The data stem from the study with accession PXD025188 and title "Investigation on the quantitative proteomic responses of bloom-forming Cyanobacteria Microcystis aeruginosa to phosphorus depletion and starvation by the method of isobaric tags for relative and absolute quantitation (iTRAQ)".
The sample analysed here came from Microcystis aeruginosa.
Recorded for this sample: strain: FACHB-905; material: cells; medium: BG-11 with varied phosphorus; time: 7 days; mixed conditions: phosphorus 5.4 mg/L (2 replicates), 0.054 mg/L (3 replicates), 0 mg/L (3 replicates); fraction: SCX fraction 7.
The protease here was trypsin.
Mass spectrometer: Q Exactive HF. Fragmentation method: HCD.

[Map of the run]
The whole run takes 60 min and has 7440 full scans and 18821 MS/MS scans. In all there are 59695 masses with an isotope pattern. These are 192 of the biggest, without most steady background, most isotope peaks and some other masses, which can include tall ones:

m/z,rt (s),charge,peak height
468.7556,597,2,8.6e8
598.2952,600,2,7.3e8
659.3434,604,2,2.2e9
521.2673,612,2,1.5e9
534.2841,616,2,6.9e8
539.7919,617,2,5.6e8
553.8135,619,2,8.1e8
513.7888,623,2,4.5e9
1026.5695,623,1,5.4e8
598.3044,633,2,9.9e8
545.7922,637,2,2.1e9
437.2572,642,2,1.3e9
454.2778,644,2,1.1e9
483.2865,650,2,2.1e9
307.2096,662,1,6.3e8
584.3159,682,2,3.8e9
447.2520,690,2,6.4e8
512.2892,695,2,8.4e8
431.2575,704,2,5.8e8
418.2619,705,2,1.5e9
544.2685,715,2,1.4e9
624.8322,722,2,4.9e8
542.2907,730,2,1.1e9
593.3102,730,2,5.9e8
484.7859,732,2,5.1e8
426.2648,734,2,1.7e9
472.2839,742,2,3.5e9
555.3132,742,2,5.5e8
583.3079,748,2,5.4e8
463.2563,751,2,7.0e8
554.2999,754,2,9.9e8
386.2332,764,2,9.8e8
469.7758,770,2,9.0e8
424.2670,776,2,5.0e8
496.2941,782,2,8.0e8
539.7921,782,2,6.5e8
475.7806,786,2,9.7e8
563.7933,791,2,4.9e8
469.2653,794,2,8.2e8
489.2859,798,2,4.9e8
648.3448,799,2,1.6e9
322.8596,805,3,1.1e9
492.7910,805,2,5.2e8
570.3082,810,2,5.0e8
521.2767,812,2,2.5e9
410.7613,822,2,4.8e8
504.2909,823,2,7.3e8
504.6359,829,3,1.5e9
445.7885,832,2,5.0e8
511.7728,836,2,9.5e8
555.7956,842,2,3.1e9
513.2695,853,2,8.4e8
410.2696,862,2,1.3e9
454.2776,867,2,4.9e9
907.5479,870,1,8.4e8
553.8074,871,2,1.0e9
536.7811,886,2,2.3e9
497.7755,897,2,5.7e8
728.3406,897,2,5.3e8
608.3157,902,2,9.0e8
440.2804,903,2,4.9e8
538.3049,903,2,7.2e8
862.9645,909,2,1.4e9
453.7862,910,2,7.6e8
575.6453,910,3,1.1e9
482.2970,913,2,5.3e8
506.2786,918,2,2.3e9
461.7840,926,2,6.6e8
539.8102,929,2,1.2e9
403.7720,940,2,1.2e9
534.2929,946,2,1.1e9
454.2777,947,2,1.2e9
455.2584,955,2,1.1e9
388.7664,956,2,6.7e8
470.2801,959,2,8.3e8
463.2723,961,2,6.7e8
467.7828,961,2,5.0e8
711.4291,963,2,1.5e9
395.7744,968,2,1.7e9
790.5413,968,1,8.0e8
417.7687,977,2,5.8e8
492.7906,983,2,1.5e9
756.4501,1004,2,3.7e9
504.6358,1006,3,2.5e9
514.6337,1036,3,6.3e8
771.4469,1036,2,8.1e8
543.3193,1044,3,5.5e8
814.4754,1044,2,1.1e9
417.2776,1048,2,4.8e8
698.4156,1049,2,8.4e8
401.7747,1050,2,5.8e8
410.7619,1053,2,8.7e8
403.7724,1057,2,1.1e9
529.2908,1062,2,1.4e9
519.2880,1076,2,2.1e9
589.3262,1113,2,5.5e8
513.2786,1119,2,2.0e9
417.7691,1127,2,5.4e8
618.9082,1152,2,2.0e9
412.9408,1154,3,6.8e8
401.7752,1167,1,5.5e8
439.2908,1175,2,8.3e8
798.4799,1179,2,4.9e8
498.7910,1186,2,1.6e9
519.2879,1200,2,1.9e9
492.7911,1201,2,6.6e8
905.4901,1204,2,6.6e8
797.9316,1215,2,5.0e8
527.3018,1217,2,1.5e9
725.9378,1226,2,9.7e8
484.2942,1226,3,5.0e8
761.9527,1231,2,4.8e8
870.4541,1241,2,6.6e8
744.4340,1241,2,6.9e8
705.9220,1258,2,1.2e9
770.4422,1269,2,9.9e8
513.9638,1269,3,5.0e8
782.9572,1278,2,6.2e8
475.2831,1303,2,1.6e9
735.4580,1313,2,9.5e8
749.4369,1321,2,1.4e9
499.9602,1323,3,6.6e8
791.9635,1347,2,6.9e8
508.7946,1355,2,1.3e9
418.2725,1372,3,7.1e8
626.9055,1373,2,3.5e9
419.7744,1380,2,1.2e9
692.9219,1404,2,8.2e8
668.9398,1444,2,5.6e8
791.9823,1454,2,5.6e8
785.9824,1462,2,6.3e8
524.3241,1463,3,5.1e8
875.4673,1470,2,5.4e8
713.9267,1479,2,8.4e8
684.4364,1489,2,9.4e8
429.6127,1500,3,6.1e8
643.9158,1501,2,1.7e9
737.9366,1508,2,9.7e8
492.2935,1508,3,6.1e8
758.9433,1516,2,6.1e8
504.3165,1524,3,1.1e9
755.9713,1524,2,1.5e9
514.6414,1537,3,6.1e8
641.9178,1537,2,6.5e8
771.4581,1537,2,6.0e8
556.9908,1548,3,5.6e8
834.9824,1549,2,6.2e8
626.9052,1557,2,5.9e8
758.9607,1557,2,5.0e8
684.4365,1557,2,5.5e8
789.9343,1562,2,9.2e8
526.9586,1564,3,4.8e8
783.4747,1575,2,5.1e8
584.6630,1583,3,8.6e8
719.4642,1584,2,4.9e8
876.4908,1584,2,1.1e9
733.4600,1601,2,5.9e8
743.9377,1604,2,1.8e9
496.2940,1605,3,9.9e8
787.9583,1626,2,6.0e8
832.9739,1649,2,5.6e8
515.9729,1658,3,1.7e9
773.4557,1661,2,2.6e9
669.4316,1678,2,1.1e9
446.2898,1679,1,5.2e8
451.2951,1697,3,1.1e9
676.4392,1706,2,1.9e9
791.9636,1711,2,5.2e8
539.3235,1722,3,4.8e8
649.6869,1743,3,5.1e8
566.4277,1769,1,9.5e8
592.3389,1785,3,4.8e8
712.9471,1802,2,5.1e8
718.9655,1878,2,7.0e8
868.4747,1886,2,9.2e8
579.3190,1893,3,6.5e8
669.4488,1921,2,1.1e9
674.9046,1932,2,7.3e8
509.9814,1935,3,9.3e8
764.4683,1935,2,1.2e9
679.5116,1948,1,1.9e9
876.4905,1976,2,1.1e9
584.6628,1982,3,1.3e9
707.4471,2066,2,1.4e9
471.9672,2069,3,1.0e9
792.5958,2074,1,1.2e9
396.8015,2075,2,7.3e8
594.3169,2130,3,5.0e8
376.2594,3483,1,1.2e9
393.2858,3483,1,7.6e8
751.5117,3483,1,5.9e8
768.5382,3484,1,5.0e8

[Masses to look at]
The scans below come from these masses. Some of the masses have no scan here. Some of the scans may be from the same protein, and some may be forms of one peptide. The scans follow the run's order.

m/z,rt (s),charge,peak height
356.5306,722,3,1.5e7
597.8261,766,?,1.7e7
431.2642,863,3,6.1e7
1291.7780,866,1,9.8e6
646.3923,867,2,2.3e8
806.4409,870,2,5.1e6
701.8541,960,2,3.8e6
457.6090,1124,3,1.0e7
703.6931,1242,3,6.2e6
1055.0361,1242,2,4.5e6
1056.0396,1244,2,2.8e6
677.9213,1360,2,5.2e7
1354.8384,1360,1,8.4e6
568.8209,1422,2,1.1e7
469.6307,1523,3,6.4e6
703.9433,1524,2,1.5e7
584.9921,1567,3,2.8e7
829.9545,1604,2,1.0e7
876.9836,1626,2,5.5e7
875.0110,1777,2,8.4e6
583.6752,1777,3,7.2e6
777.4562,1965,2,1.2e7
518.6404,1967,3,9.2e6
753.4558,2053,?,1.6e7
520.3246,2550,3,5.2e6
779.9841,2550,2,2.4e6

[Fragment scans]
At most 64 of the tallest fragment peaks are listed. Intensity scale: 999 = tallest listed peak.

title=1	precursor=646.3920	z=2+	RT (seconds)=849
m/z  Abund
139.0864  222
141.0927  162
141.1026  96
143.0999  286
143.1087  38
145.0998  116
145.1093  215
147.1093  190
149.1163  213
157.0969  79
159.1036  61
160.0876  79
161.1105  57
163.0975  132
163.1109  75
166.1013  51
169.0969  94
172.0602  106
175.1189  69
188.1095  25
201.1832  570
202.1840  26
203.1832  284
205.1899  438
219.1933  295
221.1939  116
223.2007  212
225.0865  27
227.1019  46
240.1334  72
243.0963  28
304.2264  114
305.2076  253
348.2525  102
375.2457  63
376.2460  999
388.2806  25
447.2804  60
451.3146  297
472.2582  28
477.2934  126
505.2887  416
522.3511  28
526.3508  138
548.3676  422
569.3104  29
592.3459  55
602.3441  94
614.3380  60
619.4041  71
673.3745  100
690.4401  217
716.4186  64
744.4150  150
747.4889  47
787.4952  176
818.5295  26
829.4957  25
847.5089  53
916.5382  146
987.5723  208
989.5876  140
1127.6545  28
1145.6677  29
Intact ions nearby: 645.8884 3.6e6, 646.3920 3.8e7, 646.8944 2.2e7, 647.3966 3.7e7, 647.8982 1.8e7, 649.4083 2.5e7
Peak labels: 451.3146 -> y1 +K[+304.2054], 548.3676 -> y2 +P, 619.4041 -> y3 +A, 690.4401 -> y4 +A, 787.4952 -> y5 +P, 916.5382 -> y6 +E, 376.2460 -> b1 +[+304.2054]-A, 505.2887 -> b2 +E, 602.3441 -> b3 +P, 673.3745 -> b4 +A, 744.4150 -> b5 +A, 348.2525 -> a1, 477.2934 -> a2, 716.4186 -> a5, 240.1334 -> internal-PAA
First choice: [+304.2054]-AEPAAPK[+304.2054] [99%]
From: Cytoskeleton protein RodZ-like C-terminal domain-containing protein (MAE_41780, B0JS42)

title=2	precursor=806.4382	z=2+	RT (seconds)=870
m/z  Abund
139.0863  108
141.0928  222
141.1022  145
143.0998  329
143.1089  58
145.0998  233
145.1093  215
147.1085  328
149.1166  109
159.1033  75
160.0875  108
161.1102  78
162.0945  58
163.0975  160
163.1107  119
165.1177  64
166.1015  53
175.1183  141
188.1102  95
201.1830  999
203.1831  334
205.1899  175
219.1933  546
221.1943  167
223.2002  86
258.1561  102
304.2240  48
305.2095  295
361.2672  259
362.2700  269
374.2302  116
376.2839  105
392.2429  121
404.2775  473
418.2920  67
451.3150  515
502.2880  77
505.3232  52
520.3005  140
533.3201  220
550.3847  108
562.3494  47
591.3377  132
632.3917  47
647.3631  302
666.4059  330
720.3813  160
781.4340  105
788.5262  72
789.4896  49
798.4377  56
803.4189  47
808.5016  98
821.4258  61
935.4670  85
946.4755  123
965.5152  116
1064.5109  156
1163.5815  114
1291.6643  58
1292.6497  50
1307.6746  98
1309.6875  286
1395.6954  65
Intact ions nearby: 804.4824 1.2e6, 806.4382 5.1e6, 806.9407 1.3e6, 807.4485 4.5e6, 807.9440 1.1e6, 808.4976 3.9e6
Peak labels: 451.3150 -> y1 +K[+304.2054], 666.4059 -> y3 +SQ, 781.4340 -> y4 +N[+0.9840], 965.5152 -> y6 +PS, 404.2775 -> b1 +[+304.2054]-V, 533.3201 -> b2 +E, 647.3631 -> b3 +N, 946.4755 -> b6 +PSN[+0.9840], 562.3494 -> y2-NH3, 376.2839 -> a1, 505.3232 -> a2, 305.2095 -> cleaved tag
First choice: [+304.2054]-VENPSN[+0.9840]SQK[+304.2054] [99%]
From: Peptidase M61 (MAE_39100, B0JQ08)

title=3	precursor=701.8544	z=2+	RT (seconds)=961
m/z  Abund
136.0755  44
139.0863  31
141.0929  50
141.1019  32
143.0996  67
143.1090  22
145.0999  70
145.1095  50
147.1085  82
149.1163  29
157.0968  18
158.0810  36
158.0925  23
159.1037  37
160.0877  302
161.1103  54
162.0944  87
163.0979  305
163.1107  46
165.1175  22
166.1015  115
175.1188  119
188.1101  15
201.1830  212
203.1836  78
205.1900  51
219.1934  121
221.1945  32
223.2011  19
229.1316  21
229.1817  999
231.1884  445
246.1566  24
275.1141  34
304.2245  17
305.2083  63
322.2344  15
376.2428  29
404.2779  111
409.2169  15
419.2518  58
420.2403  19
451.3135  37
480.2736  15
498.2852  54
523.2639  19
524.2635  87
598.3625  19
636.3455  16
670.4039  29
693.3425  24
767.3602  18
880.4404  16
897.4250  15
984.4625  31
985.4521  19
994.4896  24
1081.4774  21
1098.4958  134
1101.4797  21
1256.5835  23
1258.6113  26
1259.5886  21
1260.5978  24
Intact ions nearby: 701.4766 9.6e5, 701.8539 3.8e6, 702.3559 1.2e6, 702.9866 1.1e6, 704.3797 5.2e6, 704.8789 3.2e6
Peak labels: 175.1188 -> y1 +R, 246.1566 -> y2 +A, 409.2169 -> y3 +Y, 523.2639 -> y4 +N, 636.3455 -> y5 +L, 897.4250 -> y7 +C[+57.0215]T, 984.4625 -> y8 +S, 419.2518 -> b1 +[+304.2054]-N, 767.3602 -> b4 +SC[+57.0215]T, 880.4404 -> b5 +L, 994.4896 -> b6 +N, 158.0925 -> y1-NH3, 229.1316 -> y2-NH3, 693.3425 -> p-NH3^2, 136.0755 -> imm. Y
First choice: [+304.2054]-NSC[+57.0215]TLNYAR [90%]
From: Peptidase M61 (MAE_39100, B0JQ08)

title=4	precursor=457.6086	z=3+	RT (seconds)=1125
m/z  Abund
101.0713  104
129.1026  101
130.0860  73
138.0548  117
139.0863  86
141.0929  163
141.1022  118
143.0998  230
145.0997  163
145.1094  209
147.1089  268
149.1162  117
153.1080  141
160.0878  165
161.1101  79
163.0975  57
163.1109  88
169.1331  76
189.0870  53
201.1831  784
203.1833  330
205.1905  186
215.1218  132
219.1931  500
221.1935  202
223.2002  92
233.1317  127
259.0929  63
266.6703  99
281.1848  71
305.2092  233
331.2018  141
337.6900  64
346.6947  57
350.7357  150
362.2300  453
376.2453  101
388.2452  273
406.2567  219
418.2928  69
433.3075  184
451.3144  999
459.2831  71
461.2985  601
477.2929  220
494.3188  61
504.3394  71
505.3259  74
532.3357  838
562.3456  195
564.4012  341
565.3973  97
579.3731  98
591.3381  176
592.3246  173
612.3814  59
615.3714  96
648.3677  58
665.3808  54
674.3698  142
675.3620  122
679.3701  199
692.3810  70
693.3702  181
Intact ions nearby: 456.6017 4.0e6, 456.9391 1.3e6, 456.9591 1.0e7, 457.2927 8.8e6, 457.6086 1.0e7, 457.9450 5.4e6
Peak labels: 451.3144 -> y1 +K[+304.2054], 579.3731 -> y2 +Q, 362.2300 -> b1 +[+304.2054]-G, 461.2985 -> b2 +V, 532.3357 -> b3 +A, 679.3701 -> b4 +M[+15.9949], 562.3456 -> y2-NH3, 615.3714 -> b4-CH4SO, 433.3075 -> a2, 504.3394 -> a3, 101.0713 -> imm. Q, 305.2092 -> cleaved tag
First choice: [+304.2054]-GVAM[+15.9949]LQK[+304.2054] [90%]
From: Universal stress protein (MAE_48970, B0JVX6)

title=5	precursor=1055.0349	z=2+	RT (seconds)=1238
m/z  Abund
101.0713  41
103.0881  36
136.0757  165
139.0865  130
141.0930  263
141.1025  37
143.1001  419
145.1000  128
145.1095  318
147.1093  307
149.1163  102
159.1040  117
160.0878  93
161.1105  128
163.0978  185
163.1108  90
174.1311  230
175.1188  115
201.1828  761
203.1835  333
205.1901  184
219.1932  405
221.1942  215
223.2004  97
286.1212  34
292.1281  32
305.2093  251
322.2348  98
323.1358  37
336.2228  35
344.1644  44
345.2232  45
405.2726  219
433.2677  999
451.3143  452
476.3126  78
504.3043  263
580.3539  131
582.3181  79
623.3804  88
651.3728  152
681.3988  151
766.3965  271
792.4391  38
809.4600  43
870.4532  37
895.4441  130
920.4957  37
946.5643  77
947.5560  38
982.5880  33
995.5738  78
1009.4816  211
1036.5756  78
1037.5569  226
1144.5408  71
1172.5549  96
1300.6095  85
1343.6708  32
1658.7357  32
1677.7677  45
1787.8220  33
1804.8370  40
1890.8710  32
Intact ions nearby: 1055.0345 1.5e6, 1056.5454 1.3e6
Peak labels: 451.3143 -> y1 +K[+304.2054], 580.3539 -> y2 +E, 681.3988 -> y3 +T, 809.4600 -> y4 +Q, 1343.6708 -> y8, 433.2677 -> b1 +[+304.2054]-Q, 504.3043 -> b2 +A, 651.3728 -> b3 +F, 766.3965 -> b4 +D, 895.4441 -> b5 +E, 1009.4816 -> b6 +N, 1172.5549 -> b7 +Y, 1300.6095 -> b8 +Q, 1658.7357 -> b11 +QTE, 792.4391 -> y4-NH3, 920.4957 -> y5-NH3, 405.2726 -> a1, 476.3126 -> a2, 623.3804 -> a3, 1144.5408 -> a7, 101.0713 -> imm. Q, 136.0757 -> imm. Y, 305.2093 -> cleaved tag
First choice: [+304.2054]-QAFDENYQQTEK[+304.2054] [99%]
From: gluconokinase (MAE_38500, B0JPU8)

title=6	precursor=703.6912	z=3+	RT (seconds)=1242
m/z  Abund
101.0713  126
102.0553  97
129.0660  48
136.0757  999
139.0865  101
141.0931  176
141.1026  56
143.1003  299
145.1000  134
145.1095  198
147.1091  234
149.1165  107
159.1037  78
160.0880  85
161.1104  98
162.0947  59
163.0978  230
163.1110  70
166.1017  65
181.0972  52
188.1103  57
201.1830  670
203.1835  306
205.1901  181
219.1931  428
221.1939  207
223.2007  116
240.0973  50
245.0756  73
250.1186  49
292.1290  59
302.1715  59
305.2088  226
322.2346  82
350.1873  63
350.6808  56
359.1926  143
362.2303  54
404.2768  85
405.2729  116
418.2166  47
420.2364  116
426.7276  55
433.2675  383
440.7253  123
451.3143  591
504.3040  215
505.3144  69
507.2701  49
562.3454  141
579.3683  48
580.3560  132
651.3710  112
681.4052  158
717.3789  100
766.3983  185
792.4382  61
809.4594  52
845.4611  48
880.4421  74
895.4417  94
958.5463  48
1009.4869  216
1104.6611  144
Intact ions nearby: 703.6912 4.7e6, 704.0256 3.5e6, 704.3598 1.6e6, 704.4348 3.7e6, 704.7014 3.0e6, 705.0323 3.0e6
Same neutral mass as scan 5, in a different charge state and at about the same time. Recurring here: that scan's b3, b4, b5, b6, y1, y2, y3 and y4.
Peak labels: 451.3143 -> y1 +K[+304.2054], 580.3560 -> y2 +E, 681.4052 -> y3 +T, 809.4594 -> y4 +Q, 433.2675 -> b1 +[+304.2054]-Q, 504.3040 -> b2 +A, 651.3710 -> b3 +F, 766.3983 -> b4 +D, 895.4417 -> b5 +E, 1009.4869 -> b6 +N, 562.3454 -> y2-H2O, 792.4382 -> y4-NH3, 405.2729 -> a1, 101.0713 -> imm. Q, 102.0553 -> imm. E, 136.0757 -> imm. Y, 305.2088 -> cleaved tag
First choice: [+304.2054]-QAFDENYQQTEK[+304.2054] [99%]
From: gluconokinase (MAE_38500, B0JPU8)

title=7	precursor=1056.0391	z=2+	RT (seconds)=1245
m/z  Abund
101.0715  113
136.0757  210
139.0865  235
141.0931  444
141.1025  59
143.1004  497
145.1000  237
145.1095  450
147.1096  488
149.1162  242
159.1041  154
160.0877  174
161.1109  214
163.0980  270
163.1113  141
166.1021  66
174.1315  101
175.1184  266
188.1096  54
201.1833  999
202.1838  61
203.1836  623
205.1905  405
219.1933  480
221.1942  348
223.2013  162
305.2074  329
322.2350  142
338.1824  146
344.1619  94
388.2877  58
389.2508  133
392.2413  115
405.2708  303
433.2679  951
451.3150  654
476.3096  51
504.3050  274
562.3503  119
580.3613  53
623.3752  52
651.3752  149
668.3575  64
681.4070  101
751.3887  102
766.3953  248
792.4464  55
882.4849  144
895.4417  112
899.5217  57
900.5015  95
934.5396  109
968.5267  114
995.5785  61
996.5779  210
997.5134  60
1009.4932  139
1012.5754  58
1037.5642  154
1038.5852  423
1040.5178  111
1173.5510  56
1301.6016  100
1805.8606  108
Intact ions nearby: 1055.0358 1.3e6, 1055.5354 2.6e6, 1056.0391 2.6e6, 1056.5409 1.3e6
Peak labels: 451.3150 -> y1 +K[+304.2054], 580.3613 -> y2 +E, 681.4070 -> y3 +T, 433.2679 -> b1 +[+304.2054]-Q, 504.3050 -> b2 +A, 651.3752 -> b3 +F, 766.3953 -> b4 +D, 895.4417 -> b5 +E, 1009.4932 -> b6 +N, 562.3503 -> y2-H2O, 792.4464 -> y4-NH3, 405.2708 -> a1, 476.3096 -> a2, 623.3752 -> a3, 101.0715 -> imm. Q, 136.0757 -> imm. Y
First choice: [+304.2054]-QAFDENYQQTEK[+304.2054] at M+2 [90%]; [+304.2054]-QAFDENYQ[+0.9840]QTEK[+304.2054] at M+1 [10%]
A deamidated peptide is hard to tell from a heavier isotope of the unmodified one.
From: gluconokinase (MAE_38500, B0JPU8)

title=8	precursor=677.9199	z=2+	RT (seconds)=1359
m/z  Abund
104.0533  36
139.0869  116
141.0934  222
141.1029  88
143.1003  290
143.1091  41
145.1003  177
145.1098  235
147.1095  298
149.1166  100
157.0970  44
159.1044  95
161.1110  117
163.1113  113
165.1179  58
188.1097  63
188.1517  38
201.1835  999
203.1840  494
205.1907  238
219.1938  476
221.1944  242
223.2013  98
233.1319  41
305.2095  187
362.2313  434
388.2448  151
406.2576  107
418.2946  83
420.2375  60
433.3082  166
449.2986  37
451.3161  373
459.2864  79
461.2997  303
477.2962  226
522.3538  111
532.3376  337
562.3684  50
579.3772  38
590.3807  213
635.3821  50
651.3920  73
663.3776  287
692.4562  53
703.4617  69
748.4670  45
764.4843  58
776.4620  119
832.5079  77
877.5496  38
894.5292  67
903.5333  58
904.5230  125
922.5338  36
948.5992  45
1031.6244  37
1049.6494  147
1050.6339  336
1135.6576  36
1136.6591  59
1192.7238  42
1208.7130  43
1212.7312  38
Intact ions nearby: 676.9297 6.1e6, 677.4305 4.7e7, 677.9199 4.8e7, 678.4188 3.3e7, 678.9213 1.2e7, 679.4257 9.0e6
Relative to scan 4, the neutral mass is about 15.98 Da lighter. Recurring here: scan 4's b1, b2, b3, y1 and y2. Moved by the same mass: that scan's b4 to 663.3776.
Peak labels: 451.3161 -> y1 +K[+304.2054], 579.3772 -> y2 +Q, 692.4562 -> y3 +L, 894.5292 -> y5 +AM, 362.2313 -> b1 +[+304.2054]-G, 461.2997 -> b2 +V, 532.3376 -> b3 +A, 663.3776 -> b4 +M, 776.4620 -> b5 +L, 904.5230 -> b6 +Q, 433.3082 -> a2, 635.3821 -> a4, 748.4670 -> a5, 104.0533 -> imm. M, 305.2095 -> cleaved tag
First choice: [+304.2054]-GVAMLQK[+304.2054] [99%]
From: Universal stress protein (MAE_48970, B0JVX6)

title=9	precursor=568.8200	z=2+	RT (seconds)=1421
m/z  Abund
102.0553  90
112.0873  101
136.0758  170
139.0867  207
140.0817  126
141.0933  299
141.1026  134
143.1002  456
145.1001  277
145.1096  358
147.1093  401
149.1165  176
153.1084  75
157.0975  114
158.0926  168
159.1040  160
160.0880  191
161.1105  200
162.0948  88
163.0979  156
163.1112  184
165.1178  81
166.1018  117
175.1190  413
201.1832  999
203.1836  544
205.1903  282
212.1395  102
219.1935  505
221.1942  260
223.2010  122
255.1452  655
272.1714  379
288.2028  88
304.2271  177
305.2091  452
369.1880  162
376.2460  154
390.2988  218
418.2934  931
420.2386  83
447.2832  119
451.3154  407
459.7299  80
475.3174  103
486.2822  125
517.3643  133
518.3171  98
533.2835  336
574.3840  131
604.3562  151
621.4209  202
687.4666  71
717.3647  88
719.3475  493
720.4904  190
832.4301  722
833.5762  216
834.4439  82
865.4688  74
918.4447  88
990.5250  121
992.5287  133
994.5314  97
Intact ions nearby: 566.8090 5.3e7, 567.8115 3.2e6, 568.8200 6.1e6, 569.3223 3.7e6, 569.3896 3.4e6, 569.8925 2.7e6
Peak labels: 175.1190 -> y1 +R, 272.1714 -> y2 +P, 533.2835 -> y4 +FN, 719.3475 -> y6 +GE, 418.2934 -> b1 +[+304.2054]-I, 475.3174 -> b2 +G, 604.3562 -> b3 +E, 865.4688 -> b5 +FN, 158.0926 -> y1-NH3, 255.1452 -> y2-NH3, 369.1880 -> y3-NH3, 390.2988 -> a1, 102.0553 -> imm. E, 112.0873 -> imm. R-NH3
First choice: [+304.2054]-IGEFNPR [95%]
From: DUF1823 domain-containing protein (MAE_35760, B0JNG8)

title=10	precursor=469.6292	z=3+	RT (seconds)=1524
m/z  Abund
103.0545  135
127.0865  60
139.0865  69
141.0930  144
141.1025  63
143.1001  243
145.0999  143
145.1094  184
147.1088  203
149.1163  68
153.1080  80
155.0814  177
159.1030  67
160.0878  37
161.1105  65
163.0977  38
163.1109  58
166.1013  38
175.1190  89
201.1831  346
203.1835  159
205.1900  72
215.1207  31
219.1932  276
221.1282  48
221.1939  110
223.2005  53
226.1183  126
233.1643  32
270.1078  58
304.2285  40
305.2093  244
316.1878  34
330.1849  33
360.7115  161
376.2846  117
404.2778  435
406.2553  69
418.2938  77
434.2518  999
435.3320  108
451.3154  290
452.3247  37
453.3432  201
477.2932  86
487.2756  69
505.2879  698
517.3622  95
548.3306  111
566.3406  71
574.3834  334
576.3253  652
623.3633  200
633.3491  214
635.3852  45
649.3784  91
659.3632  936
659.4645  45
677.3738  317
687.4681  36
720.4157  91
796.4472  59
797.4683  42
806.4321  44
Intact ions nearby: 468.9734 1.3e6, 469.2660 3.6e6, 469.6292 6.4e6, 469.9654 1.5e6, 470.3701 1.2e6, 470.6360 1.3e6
Peak labels: 451.3154 -> y1 +K[+304.2054], 566.3406 -> y2 +D, 623.3633 -> y3 +G, 720.4157 -> y4 +P, 360.7115 -> y4^2, 404.2778 -> b1 +[+304.2054]-V, 517.3622 -> b2 +I, 574.3834 -> b3 +G, 687.4681 -> b4 +L, 548.3306 -> y2-H2O, 376.2846 -> a1, 305.2093 -> cleaved tag
First choice: [+304.2054]-VIGLPGDK[+304.2054] [99%]
From: Signal peptidase I (MAE_23650, B0JH35)

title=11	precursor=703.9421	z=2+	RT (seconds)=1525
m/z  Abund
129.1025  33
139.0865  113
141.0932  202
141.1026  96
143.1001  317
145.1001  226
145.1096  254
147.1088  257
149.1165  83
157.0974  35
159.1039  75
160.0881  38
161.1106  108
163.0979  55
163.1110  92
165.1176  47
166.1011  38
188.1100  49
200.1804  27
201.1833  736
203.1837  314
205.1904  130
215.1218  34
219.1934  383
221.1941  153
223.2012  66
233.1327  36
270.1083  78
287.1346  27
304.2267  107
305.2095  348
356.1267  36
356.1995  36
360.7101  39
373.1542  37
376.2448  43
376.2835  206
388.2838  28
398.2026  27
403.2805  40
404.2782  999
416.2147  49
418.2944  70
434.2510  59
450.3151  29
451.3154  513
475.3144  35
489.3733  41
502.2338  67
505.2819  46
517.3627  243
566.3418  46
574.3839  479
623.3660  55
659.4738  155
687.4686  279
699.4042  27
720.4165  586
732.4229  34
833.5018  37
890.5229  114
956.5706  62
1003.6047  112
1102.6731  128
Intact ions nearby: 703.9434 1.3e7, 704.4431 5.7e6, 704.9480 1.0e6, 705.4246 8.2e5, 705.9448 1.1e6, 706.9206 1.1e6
The same neutral mass as scan 10, at another charge and at about the same time. The peaks in common include scan 10's b2, b3, b4, y1, y2, y3, y4 and y4^2.
Peak labels: 451.3154 -> y1 +K[+304.2054], 566.3418 -> y2 +D, 623.3660 -> y3 +G, 720.4165 -> y4 +P, 360.7101 -> y4^2, 833.5018 -> y5 +L, 890.5229 -> y6 +G, 1003.6047 -> y7 +I, 404.2782 -> b1 +[+304.2054]-V, 517.3627 -> b2 +I, 574.3839 -> b3 +G, 687.4686 -> b4 +L, 956.5706 -> b7 +PGD, 376.2835 -> a1, 489.3733 -> a2, 659.4738 -> a4, 270.1083 -> internal-PGD, 305.2095 -> cleaved tag
First choice: [+304.2054]-VIGLPGDK[+304.2054] [99%]
From: Signal peptidase I (MAE_23650, B0JH35)

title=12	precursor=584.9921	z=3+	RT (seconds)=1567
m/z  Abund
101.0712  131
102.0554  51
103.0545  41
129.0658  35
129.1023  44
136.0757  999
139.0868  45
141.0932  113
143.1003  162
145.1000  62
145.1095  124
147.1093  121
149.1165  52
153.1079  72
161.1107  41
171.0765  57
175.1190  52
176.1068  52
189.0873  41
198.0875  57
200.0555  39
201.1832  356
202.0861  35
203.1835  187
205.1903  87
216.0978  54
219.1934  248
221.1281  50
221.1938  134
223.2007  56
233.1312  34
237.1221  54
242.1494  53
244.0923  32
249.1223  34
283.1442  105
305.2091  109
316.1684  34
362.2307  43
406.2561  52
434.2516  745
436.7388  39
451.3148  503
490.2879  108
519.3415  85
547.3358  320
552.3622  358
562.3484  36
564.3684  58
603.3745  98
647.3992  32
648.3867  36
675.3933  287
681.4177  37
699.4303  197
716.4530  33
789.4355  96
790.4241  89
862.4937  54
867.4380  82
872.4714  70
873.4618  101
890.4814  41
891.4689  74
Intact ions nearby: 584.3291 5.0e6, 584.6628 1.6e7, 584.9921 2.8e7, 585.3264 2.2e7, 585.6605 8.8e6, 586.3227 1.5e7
Peak labels: 451.3148 -> y1 +K[+304.2054], 552.3622 -> y2 +T, 699.4303 -> y3 +F, 862.4937 -> y4 +Y, 434.2516 -> b1 +[+304.2054]-E, 547.3358 -> b2 +L, 675.3933 -> b3 +Q, 789.4355 -> b4 +N, 890.4814 -> b5 +T, 681.4177 -> y3-H2O, 872.4714 -> b5-H2O, 873.4618 -> b5-NH3, 406.2561 -> a1, 519.3415 -> a2, 647.3992 -> a3, 198.0875 -> internal-NT-H2O, 216.0978 -> internal-NT, 221.1281 -> internal-FT-CO, 242.1494 -> internal-LQ, 249.1223 -> internal-FT, 101.0712 -> imm. Q, 102.0554 -> imm. E, 136.0757 -> imm. Y, 305.2091 -> cleaved tag
First choice: [+304.2054]-ELQNTYFTK[+304.2054] at M+1 [70%]; [+304.2054]-ELQN[+0.9840]TYFTK[+304.2054] [15%]
A deamidated peptide is hard to tell from a heavier isotope of the unmodified one.
From: Phycobilisome 7.8 kDa linker polypeptide, allophycocyanin-associated, core (apcC, B0JRU6)

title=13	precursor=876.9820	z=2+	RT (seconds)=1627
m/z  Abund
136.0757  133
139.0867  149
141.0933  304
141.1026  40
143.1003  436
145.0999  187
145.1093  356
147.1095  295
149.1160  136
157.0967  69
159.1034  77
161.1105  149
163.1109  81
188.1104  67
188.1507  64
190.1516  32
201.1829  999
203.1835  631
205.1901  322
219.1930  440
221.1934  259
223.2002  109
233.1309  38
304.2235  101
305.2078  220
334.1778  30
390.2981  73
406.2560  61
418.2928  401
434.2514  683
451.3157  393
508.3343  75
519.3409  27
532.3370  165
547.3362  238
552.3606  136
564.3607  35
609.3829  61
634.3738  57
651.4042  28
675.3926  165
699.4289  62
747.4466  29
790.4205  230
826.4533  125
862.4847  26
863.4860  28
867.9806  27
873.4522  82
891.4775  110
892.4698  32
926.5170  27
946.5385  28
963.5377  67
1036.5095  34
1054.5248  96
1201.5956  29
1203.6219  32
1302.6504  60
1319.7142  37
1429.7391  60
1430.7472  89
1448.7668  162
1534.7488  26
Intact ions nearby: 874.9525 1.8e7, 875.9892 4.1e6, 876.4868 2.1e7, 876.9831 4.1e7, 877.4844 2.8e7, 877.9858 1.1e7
Peak labels: 451.3157 -> y1 +K[+304.2054], 552.3606 -> y2 +T, 699.4289 -> y3 +F, 862.4847 -> y4 +Y, 963.5377 -> y5 +T, 1319.7142 -> y8 +LQN[+0.9840], 434.2514 -> b1 +[+304.2054]-E, 547.3362 -> b2 +L, 675.3926 -> b3 +Q, 790.4205 -> b4 +N[+0.9840], 891.4775 -> b5 +T, 1054.5248 -> b6 +Y, 1201.5956 -> b7 +F, 1302.6504 -> b8 +T, 873.4522 -> b5-H2O, 1036.5095 -> b6-H2O, 406.2560 -> a1, 519.3409 -> a2, 867.9806 -> p-H2O^2, 136.0757 -> imm. Y, 305.2078 -> cleaved tag, 863.4860 -> y4 isotope
First choice: [+304.2054]-ELQN[+0.9840]TYFTK[+304.2054] [98%]
From: Phycobilisome 7.8 kDa linker polypeptide, allophycocyanin-associated, core (apcC, B0JRU6)

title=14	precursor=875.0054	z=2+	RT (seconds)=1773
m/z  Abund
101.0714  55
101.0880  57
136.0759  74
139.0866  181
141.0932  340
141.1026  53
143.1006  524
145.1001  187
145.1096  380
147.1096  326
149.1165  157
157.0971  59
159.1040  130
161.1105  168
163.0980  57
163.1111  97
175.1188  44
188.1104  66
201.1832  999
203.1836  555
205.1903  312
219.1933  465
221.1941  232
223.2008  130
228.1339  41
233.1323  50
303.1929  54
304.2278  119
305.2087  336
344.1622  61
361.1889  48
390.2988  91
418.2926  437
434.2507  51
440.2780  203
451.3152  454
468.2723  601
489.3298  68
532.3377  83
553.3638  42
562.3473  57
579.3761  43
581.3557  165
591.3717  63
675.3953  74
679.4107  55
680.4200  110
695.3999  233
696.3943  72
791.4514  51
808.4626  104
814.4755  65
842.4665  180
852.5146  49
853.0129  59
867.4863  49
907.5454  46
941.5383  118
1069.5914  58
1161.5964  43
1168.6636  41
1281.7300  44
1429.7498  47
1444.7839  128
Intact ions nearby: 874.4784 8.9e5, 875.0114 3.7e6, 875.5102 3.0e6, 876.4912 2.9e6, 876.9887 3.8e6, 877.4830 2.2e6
Peak labels: 451.3152 -> y1 +K[+304.2054], 579.3761 -> y2 +Q, 680.4200 -> y3 +T, 907.5454 -> y5 +VQ, 1168.6636 -> y7 +NF, 1281.7300 -> y8 +I, 468.2723 -> b1 +[+304.2054]-Y, 581.3557 -> b2 +I, 695.3999 -> b3 +N, 842.4665 -> b4 +F, 941.5383 -> b5 +V, 1069.5914 -> b6 +Q, 562.3473 -> y2-NH3, 791.4514 -> y4-NH3, 440.2780 -> a1, 553.3638 -> a2, 814.4755 -> a4, 101.0714 -> imm. Q, 136.0759 -> imm. Y, 305.2087 -> cleaved tag
First choice: [+304.2054]-YINFVQTQK[+304.2054] [99%]
From: gluconokinase (MAE_38500, B0JPU8)

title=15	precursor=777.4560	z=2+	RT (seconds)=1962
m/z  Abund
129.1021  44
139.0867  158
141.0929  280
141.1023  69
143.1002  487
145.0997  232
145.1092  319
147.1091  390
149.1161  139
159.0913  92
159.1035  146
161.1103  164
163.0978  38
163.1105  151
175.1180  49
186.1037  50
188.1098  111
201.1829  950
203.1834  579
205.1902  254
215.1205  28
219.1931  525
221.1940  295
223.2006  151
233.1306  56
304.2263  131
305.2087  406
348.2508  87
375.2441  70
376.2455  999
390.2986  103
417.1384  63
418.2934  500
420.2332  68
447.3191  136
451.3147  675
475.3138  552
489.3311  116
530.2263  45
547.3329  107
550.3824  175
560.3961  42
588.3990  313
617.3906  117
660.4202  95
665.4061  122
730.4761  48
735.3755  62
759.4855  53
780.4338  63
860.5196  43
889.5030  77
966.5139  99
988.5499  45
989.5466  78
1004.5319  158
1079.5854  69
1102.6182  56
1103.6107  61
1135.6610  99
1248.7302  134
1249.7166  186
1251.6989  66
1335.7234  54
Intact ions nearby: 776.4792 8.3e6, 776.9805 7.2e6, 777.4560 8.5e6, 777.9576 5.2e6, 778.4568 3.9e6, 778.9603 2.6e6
Peak labels: 451.3147 -> y1 +K[+304.2054], 550.3824 -> y2 +V, 665.4061 -> y3 +D, 780.4338 -> y4 +D, 966.5139 -> y5 +W, 1079.5854 -> y6 +L, 376.2455 -> b1 +[+304.2054]-A, 475.3138 -> b2 +V, 588.3990 -> b3 +L, 889.5030 -> b5 +WD, 1004.5319 -> b6 +D, 348.2508 -> a1, 447.3191 -> a2, 560.3961 -> a3, 417.1384 -> internal-WDD, 159.0913 -> imm. W, 305.2087 -> cleaved tag
First choice: [+304.2054]-AVLWDDVK[+304.2054] [99%]
From: Phosphate transport ATP-binding protein (pstB2, B0JWH6)

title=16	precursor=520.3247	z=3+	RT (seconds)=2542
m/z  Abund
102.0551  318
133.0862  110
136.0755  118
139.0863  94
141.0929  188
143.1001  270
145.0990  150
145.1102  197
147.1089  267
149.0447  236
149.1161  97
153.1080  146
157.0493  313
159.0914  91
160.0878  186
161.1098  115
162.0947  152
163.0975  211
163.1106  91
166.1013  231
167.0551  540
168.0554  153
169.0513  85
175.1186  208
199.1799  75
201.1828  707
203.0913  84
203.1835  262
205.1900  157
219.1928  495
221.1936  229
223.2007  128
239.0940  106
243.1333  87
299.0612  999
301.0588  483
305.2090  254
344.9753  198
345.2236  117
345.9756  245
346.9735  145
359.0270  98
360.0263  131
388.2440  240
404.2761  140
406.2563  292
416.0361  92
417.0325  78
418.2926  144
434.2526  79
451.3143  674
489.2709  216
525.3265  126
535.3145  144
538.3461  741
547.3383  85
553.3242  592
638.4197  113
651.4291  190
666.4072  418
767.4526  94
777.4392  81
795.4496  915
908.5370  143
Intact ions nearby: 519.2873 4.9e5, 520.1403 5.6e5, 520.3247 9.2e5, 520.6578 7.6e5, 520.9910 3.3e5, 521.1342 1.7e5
Peak labels: 451.3143 -> y1 +K[+304.2054], 538.3461 -> y2 +S, 651.4291 -> y3 +L, 406.2563 -> b1 +[+304.2054]-T, 553.3242 -> b2 +F, 666.4072 -> b3 +L, 795.4496 -> b4 +E, 908.5370 -> b5 +L, 535.3145 -> b2-H2O, 777.4392 -> b4-H2O, 525.3265 -> a2, 767.4526 -> a4, 102.0551 -> imm. E, 305.2090 -> cleaved tag
First choice: [+304.2054]-TFLELLSK[+304.2054] [99%]
From: Peptidase M61 (MAE_39100, B0JQ08)

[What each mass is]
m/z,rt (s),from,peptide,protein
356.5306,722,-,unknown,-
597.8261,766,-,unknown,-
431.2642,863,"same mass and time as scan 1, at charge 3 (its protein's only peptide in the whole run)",[+304.2054]-AEPAAPK[+304.2054],Cytoskeleton protein RodZ-like C-terminal domain-containing protein (B0JS42) (rests on one peptide)
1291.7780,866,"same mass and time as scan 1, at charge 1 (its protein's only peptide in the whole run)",[+304.2054]-AEPAAPK[+304.2054],Cytoskeleton protein RodZ-like C-terminal domain-containing protein (B0JS42) (rests on one peptide)
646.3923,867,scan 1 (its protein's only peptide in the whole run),[+304.2054]-AEPAAPK[+304.2054],Cytoskeleton protein RodZ-like C-terminal domain-containing protein (B0JS42) (rests on one peptide)
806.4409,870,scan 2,[+304.2054]-VENPSN[+0.9840]SQK[+304.2054],Peptidase M61 (B0JQ08)
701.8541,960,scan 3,[+304.2054]-NSC[+57.0215]TLNYAR,Peptidase M61 (B0JQ08)
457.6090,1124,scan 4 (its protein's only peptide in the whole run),[+304.2054]-GVAM[+15.9949]LQK[+304.2054],Universal stress protein (B0JVX6) (rests on one peptide)
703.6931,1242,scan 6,[+304.2054]-QAFDENYQQTEK[+304.2054],gluconokinase (B0JPU8)
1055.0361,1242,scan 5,[+304.2054]-QAFDENYQQTEK[+304.2054],gluconokinase (B0JPU8)
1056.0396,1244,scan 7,[+304.2054]-QAFDENYQQTEK[+304.2054] at M+2,gluconokinase (B0JPU8)
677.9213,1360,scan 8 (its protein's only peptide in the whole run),[+304.2054]-GVAMLQK[+304.2054],Universal stress protein (B0JVX6) (rests on one peptide)
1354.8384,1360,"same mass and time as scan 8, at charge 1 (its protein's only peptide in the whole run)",[+304.2054]-GVAMLQK[+304.2054],Universal stress protein (B0JVX6) (rests on one peptide)
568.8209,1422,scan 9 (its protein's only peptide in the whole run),[+304.2054]-IGEFNPR,DUF1823 domain-containing protein (B0JNG8) (rests on one peptide)
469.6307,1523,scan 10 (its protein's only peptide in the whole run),[+304.2054]-VIGLPGDK[+304.2054],Signal peptidase I (B0JH35) (rests on one peptide)
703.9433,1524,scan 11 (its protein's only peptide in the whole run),[+304.2054]-VIGLPGDK[+304.2054],Signal peptidase I (B0JH35) (rests on one peptide)
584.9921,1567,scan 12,[+304.2054]-ELQNTYFTK[+304.2054] at M+1 (uncertain),apcC
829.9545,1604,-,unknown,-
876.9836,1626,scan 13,[+304.2054]-ELQN[+0.9840]TYFTK[+304.2054],apcC
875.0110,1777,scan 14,[+304.2054]-YINFVQTQK[+304.2054],gluconokinase (B0JPU8)
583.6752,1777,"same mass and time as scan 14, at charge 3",[+304.2054]-YINFVQTQK[+304.2054],gluconokinase (B0JPU8)
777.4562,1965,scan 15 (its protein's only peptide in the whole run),[+304.2054]-AVLWDDVK[+304.2054],pstB2 (rests on one peptide)
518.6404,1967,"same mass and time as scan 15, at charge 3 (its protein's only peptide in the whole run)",[+304.2054]-AVLWDDVK[+304.2054],pstB2 (rests on one peptide)
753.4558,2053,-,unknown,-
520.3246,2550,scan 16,[+304.2054]-TFLELLSK[+304.2054],Peptidase M61 (B0JQ08)
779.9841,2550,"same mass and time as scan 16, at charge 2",[+304.2054]-TFLELLSK[+304.2054],Peptidase M61 (B0JQ08)

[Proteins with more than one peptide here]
- Scans 2, 3 and 16: 3 peptides of Peptidase M61 (MAE_39100, B0JQ08). These scans cover residues 227-235, 308-315 and 544-552 of its 562 residues.
- Scans 5, 6, 7 and 14: 2 peptides of gluconokinase (MAE_38500, B0JPU8). These scans cover residues 162-182 of its 508 residues.